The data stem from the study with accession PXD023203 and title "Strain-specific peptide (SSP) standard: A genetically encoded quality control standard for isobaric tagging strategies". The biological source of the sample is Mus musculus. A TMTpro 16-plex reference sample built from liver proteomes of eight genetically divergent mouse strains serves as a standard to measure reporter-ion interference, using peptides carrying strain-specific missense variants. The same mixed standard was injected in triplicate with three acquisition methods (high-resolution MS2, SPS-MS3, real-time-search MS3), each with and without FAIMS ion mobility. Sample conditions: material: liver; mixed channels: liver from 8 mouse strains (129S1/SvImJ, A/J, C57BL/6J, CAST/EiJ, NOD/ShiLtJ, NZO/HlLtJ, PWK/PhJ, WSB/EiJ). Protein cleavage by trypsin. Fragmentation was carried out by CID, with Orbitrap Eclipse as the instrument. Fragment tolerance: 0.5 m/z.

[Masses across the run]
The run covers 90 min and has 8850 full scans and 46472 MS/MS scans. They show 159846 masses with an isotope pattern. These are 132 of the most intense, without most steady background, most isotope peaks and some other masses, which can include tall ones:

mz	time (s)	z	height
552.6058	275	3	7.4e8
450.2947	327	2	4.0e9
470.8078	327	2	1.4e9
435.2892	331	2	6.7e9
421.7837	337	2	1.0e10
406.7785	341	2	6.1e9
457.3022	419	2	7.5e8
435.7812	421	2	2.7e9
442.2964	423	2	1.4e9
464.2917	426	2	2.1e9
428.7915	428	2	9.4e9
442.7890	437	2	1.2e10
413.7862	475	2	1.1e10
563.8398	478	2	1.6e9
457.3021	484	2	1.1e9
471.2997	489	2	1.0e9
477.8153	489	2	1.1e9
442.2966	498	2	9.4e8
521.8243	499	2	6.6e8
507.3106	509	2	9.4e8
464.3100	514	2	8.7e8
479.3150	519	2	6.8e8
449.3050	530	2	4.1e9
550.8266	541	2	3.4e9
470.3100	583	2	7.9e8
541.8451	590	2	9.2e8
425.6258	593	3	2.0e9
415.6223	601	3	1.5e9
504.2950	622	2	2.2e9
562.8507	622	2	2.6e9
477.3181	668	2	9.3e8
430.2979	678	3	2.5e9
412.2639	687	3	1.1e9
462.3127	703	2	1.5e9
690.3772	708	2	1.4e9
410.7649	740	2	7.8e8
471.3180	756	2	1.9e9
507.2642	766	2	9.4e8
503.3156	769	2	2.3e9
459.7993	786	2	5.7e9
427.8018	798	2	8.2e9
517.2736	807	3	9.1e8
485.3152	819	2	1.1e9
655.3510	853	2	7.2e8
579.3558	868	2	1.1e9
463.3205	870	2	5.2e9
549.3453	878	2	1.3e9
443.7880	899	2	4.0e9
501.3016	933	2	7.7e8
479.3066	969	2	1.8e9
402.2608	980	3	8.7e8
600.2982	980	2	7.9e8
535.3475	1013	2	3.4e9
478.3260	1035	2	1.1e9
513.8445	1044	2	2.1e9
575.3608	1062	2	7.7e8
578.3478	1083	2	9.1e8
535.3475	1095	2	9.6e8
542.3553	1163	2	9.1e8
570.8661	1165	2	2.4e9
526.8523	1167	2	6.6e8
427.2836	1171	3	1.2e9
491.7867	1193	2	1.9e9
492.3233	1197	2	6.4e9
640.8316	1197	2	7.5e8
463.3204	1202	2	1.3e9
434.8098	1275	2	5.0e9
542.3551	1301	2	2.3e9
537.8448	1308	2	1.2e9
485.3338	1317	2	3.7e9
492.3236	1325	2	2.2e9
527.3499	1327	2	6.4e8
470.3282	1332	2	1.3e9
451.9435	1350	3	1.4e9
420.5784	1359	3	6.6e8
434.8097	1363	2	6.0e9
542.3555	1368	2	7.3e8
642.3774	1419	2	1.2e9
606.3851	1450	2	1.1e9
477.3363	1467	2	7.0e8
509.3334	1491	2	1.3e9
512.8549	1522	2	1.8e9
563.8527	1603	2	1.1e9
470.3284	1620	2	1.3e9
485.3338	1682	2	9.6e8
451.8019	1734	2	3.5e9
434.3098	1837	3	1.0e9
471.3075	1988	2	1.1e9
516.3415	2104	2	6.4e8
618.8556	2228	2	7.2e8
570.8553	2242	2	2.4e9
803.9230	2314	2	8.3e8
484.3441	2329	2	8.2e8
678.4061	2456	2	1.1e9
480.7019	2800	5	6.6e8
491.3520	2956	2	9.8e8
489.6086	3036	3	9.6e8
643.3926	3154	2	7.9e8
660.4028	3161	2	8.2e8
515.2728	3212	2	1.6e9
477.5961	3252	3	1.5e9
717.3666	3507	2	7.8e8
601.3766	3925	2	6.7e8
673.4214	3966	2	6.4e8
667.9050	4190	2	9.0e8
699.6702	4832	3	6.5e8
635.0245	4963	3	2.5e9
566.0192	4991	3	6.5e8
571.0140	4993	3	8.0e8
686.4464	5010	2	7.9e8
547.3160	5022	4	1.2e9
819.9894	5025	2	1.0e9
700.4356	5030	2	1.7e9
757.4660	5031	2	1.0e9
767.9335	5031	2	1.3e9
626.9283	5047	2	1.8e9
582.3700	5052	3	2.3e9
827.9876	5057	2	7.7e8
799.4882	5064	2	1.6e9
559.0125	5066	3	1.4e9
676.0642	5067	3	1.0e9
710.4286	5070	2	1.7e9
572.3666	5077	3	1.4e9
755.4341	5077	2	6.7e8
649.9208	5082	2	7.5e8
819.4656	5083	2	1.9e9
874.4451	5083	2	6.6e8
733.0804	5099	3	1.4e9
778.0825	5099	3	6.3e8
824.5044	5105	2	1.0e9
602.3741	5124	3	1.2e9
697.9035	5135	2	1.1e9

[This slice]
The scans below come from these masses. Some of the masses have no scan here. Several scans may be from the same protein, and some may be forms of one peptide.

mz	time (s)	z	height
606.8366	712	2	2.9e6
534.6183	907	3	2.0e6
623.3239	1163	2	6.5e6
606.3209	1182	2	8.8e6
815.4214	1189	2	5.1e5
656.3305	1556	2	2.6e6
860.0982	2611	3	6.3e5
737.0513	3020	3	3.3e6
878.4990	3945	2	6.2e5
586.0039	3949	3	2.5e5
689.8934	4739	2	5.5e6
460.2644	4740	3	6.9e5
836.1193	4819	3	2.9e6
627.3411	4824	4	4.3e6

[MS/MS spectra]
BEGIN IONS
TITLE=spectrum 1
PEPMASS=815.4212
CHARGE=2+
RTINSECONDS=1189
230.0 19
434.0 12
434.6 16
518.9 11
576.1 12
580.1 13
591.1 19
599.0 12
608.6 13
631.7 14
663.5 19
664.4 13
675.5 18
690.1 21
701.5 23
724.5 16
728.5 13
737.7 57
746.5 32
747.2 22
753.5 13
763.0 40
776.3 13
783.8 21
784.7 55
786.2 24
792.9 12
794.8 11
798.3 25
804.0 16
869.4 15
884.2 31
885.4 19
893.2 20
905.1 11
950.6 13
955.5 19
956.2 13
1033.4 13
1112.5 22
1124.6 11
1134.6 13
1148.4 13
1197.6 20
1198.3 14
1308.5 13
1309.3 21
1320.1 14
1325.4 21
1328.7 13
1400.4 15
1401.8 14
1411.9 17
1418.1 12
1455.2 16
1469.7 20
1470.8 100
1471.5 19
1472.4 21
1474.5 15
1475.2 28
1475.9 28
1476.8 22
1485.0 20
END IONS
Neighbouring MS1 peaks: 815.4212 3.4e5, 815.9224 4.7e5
Best match: [TMTpro]-T[Formyl]QLAPHSEQMR
P(correct): 30%
Next best: none of these, probability 70%
Peak assignments:
ion	m/z
y10^2 or b8^2	599.0
b3	675.5
b4-H2O	728.5
b4	746.5
y7	884.2
y7 iso1	885.4
y8	955.5

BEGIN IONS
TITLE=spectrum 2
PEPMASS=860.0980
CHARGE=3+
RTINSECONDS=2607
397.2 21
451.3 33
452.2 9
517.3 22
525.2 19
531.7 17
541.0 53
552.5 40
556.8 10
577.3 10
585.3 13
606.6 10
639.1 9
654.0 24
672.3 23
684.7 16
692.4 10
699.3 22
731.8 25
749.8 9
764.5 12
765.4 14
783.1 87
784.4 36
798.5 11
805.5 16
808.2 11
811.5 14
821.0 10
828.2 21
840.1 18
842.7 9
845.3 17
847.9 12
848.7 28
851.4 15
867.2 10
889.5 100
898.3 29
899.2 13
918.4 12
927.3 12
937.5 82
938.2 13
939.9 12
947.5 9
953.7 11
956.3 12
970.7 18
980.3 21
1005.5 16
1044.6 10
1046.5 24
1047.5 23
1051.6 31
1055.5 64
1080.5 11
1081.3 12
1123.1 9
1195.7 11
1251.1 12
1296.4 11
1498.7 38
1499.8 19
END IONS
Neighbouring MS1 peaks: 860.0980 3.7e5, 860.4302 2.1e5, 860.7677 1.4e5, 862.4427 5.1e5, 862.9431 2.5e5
Best match: [TMTpro]-TAEDSATAMNSDPTVGSSTK[TMTpro]
P(correct): 99%
Peak assignments:
ion	m/z
y1	451.3
y1 iso1	452.2
y8^2	541.0
y2	552.5
b11^2	692.4
y11^2	699.3
b12^2	749.8
y12^2	764.5
y5-H2O	765.4
y5	783.1
b13^2	798.5
b14-H2O^2	840.1
a6	851.4
b15-H2O^2	889.5
b15^2	898.3
b16^2	927.3
b17^2	970.7
b7	980.3
b8 or y18^2	1051.6
b19-H2O^2	1055.5
y8	1080.5
y9	1195.7
b10	1296.4
b12	1498.7
b12 iso1	1499.8

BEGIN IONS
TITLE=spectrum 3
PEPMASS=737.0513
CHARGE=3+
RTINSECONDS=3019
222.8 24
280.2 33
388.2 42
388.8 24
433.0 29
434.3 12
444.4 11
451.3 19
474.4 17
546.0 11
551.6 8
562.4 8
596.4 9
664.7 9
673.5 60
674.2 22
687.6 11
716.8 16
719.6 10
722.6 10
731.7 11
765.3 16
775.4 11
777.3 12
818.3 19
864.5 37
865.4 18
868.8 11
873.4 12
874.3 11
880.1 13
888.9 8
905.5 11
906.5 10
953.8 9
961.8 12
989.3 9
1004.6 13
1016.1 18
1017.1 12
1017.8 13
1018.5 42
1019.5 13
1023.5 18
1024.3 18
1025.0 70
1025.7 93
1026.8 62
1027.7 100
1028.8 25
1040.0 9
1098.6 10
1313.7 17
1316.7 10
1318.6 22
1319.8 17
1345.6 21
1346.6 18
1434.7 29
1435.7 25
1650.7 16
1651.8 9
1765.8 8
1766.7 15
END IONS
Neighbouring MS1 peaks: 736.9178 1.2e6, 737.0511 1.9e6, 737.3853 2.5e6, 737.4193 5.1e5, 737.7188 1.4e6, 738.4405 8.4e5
Best match: [TMTpro]-EQSQAGLTSLDTDDRLR
P(correct): 99%
Peak assignments:
ion	m/z
y3^2	222.8
y4^2	280.2
y6^2	388.2
b1	434.3
y3	444.4
y9^2	546.0
b2	562.4
y10^2	596.4
y5	674.2
y13^2	716.8
y6	775.4
b4	777.3
y7-NH3	873.4
y16^2	888.9
b6	905.5
b15^2	961.8
b16^2	1017.8
b7	1018.5
b7 iso1	1019.5
b11	1434.7
b11 iso1	1435.7
b13	1650.7
b13 iso1	1651.8
b14	1765.8

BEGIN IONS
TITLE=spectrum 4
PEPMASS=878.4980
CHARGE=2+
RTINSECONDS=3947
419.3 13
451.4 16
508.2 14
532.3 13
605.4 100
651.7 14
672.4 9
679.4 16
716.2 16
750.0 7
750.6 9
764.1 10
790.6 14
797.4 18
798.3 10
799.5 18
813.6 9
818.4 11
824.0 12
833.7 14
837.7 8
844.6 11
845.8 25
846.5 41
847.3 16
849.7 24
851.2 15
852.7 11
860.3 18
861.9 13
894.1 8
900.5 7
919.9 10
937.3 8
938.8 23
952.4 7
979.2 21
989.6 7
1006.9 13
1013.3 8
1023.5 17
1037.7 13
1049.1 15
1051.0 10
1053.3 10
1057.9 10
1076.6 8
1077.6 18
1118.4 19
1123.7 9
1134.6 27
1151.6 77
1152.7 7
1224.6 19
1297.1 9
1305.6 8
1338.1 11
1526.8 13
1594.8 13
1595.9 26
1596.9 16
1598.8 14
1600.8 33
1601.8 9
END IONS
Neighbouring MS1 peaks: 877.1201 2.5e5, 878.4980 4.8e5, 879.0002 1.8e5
Best match: [TMTpro]-NLFASEGQPGK[TMTpro]
P(correct): 99%
Peak assignments:
ion	m/z
b1	419.3
y1	451.4
y2	508.2
b2	532.3
y3	605.4
b3	679.4
y5	790.6
y7-NH3	989.6
b7	1023.5
y8	1077.6
b8-NH3	1134.6
b8	1151.6
b8 iso1	1152.7
y9	1224.6
b10	1305.6

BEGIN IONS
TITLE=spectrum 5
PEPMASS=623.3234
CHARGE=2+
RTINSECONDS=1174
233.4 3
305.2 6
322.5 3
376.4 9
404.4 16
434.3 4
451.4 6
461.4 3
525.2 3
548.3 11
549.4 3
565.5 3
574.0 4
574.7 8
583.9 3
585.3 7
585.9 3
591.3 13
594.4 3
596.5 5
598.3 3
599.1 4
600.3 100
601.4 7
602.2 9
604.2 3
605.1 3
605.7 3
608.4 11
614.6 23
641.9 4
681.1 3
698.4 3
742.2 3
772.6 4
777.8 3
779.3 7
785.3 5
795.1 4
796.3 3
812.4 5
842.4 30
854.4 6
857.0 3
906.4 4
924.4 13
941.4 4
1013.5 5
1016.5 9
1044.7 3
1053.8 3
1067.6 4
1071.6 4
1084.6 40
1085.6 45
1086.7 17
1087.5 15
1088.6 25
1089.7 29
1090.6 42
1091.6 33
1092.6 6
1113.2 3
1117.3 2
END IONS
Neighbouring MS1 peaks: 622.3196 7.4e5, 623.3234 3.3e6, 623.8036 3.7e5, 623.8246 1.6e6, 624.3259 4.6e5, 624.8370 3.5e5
Best match: [TMTpro]-VGSS[Formyl]SSSFR
P(correct): 25%
Next best: [TMTpro]-VGSSS[Formyl]SSFR, probability 20%; [TMTpro]-VGSSSS[Formyl]SFR, probability 20%; [TMTpro]-VGSSSSS[Formyl]FR, probability 20%
The doubt is over which residue is modified.
Peak assignments (top candidate):
ion	m/z
y2-NH3	305.2
a1	376.4
b1	404.4
b2	461.4
b3	548.3
b3 iso1	549.4
p-H2O^2	614.6
y6	698.4
y7	785.3
y8	842.4
b7-H2O	906.4
b7	924.4
b8	1071.6

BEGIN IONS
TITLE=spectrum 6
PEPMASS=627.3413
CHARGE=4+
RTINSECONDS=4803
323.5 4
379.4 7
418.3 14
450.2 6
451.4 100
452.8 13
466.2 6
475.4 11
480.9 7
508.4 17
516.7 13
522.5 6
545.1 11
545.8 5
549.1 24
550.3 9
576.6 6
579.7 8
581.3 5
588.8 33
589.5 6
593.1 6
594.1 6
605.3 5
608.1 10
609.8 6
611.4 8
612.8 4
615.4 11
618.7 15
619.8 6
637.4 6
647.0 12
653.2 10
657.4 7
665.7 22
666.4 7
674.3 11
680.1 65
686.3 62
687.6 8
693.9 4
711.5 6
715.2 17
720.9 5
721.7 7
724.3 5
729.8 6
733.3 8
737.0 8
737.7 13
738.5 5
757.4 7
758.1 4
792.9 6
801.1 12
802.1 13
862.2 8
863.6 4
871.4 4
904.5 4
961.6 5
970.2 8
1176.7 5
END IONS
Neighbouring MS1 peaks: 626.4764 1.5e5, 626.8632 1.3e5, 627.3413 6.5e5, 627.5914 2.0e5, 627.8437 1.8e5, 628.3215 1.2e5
Best match: [TMTpro]-IPNQFQGSPPAPSDESVK[TMTpro]
P(correct): 90%
Peak assignments:
ion	m/z
b1	418.3
y1	451.4
b5^2	452.8
b8^2	588.8
b3-H2O	611.4
y10^2	665.7
b10^2	686.3
b4	757.4
y13^2	802.1
y5-H2O	863.6
b5	904.5
b8	1176.7

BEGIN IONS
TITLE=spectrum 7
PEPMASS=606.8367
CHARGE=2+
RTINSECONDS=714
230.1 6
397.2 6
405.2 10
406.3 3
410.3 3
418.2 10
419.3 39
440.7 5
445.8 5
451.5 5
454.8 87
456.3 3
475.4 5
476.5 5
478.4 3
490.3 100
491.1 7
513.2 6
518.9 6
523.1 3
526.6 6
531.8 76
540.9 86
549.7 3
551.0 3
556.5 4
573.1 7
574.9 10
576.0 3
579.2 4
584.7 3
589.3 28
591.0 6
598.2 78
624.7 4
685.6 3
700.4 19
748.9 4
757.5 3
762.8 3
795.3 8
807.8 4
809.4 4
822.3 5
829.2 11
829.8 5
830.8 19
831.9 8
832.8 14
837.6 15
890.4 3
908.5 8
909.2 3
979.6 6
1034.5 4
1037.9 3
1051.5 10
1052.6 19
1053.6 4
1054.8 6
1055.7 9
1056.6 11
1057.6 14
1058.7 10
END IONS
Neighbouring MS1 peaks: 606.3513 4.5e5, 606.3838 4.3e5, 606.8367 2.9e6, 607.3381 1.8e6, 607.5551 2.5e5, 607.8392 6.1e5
Best match: [TMTpro]-IGPQHAATN
P(correct): 99%
Peak assignments:
ion	m/z
b1	418.2
b5^2	419.3
b6^2	454.8
b2	475.4
b7^2	490.3
y5	513.2
b8-H2O^2	531.8
b8^2	540.9
p-H2O^2	598.2
b4	700.4
y8	795.3
b5	837.6
b6-H2O	890.4
b6	908.5
b7	979.6
a8	1052.6

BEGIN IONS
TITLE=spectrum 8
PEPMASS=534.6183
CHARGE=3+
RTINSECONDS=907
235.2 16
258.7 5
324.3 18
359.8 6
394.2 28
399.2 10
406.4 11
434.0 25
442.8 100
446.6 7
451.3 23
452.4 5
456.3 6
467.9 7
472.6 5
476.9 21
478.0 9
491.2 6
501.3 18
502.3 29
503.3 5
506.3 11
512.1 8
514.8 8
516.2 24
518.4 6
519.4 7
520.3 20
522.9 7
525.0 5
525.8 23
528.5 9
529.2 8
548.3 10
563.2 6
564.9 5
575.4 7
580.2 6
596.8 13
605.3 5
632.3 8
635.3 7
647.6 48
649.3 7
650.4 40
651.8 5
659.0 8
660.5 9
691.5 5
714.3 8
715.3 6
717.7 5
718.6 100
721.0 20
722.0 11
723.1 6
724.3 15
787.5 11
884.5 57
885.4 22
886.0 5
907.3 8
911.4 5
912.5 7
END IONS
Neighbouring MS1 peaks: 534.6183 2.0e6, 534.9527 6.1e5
Best match: [TMTpro]-TQLAPHSEQMR
P(correct): 99%
Peak assignments:
ion	m/z
y6^2	394.2
b1	406.4
y7^2	442.8
b6^2	476.9
a2	506.3
b7^2	520.3
y9-H2O^2	525.8
b3	647.6
y5	650.4
b4	718.6
y6	787.5
y7	884.5
y7 iso1	885.4

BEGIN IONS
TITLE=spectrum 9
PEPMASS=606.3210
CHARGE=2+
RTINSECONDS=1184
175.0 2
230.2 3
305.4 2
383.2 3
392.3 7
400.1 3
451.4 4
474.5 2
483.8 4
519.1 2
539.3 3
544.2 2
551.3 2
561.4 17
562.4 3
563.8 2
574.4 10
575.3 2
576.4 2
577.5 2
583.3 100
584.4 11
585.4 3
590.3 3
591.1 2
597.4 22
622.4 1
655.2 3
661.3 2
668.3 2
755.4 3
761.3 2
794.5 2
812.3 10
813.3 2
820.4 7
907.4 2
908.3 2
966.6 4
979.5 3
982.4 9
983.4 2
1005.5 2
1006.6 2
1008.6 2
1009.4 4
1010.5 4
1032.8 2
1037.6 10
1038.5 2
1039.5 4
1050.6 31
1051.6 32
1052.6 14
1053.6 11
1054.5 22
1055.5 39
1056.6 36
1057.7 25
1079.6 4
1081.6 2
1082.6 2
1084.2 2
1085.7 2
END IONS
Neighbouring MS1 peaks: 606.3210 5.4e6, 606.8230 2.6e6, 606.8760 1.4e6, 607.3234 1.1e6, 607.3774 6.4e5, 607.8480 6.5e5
Best match: [TMTpro]-SFT[Formyl]SGPGAR
P(correct): 35%
Next best: none of these, probability 65%
Peak assignments:
ion	m/z
y1	175.0
y4-NH3	383.2
b1	392.3
b2	539.3
y6	544.2
p-H2O^2	597.4
b3	668.3
b4	755.4
b5-H2O	794.5
b5	812.3
b5 iso1	813.3
y8	820.4
b7	966.6
b8	1037.6
b8 iso1	1038.5

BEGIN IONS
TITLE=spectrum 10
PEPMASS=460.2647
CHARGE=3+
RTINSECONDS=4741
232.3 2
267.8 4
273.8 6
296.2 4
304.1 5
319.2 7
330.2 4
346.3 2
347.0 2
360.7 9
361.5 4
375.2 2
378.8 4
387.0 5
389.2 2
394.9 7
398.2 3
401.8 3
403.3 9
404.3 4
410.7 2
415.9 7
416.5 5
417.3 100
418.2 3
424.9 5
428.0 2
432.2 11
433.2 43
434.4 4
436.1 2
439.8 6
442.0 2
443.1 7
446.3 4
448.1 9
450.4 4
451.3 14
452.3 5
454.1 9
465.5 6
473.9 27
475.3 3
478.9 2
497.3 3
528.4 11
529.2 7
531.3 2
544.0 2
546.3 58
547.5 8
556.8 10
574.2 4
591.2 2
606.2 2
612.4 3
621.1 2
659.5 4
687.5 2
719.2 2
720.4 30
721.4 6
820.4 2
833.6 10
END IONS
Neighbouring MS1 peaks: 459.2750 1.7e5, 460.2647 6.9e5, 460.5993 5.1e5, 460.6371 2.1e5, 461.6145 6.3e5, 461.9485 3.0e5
Best match: [TMTpro]-VAMNILNSGR
P(correct): 99%
Peak assignments:
ion	m/z
y3	319.2
y6^2	330.2
b4^2	360.7
b5^2	417.3
y4	433.2
b6^2	473.9
b2	475.3
y5	546.3
y5 iso1	547.5
y6	659.5
b4	720.4
b4 iso1	721.4
b5	833.6

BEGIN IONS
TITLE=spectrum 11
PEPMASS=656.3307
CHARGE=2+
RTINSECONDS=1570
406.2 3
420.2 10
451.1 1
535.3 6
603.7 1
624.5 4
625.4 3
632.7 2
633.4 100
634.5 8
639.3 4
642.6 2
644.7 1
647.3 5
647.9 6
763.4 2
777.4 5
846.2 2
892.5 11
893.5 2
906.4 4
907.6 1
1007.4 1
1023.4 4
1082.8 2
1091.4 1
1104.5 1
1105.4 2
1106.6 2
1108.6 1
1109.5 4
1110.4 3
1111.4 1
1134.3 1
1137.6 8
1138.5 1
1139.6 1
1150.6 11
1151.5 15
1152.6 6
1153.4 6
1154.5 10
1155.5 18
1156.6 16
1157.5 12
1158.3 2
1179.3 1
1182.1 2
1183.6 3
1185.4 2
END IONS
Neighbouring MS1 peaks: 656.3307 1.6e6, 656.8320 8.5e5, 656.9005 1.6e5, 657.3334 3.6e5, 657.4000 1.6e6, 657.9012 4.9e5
Best match: [TMTpro]-TEIS[Formyl]EMNR
P(correct): 40%
Next best: none of these, probability 60%
Peak assignments:
ion	m/z
b1	406.2
y3	420.2
b2	535.3
b4	763.4
y6	777.4
b5	892.5
b5 iso1	893.5
y7	906.4
y7 iso1	907.6
b6	1023.4
a7	1109.5
b7	1137.6
b7 iso1	1138.5

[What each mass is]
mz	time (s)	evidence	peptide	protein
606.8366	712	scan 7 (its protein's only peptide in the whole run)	[TMTpro]-IGPQHAATN	Rab2a (rests on one peptide)
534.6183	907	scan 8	[TMTpro]-TQLAPHSEQMR	Apoa1
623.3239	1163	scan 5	[TMTpro]-VGSS[Formyl]SSSFR (site uncertain)	Krt8 (or a close relative)
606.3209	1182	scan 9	[TMTpro]-SFT[Formyl]SGPGAR (only a guess)	Krt8 (or a close relative), if the peptide is right
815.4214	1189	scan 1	[TMTpro]-T[Formyl]QLAPHSEQMR (only a guess)	Apoa1, if the peptide is right
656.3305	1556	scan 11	[TMTpro]-TEIS[Formyl]EMNR (only a guess)	Krt8 (or a close relative), if the peptide is right
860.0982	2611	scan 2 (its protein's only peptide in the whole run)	[TMTpro]-TAEDSATAMNSDPTVGSSTK[TMTpro]	Rbm47 (rests on one peptide)
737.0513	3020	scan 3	[TMTpro]-EQSQAGLTSLDTDDRLR	Urad
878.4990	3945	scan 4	[TMTpro]-NLFASEGQPGK[TMTpro]	Ester hydrolase C11orf54 homolog (Q91V76)
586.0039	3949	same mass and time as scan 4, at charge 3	[TMTpro]-NLFASEGQPGK[TMTpro]	Ester hydrolase C11orf54 homolog (Q91V76)
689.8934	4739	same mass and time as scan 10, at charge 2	[TMTpro]-VAMNILNSGR	Acad9
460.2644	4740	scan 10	[TMTpro]-VAMNILNSGR	Acad9
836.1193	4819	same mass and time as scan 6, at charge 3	[TMTpro]-IPNQFQGSPPAPSDESVK[TMTpro]	Hebp1
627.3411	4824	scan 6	[TMTpro]-IPNQFQGSPPAPSDESVK[TMTpro]	Hebp1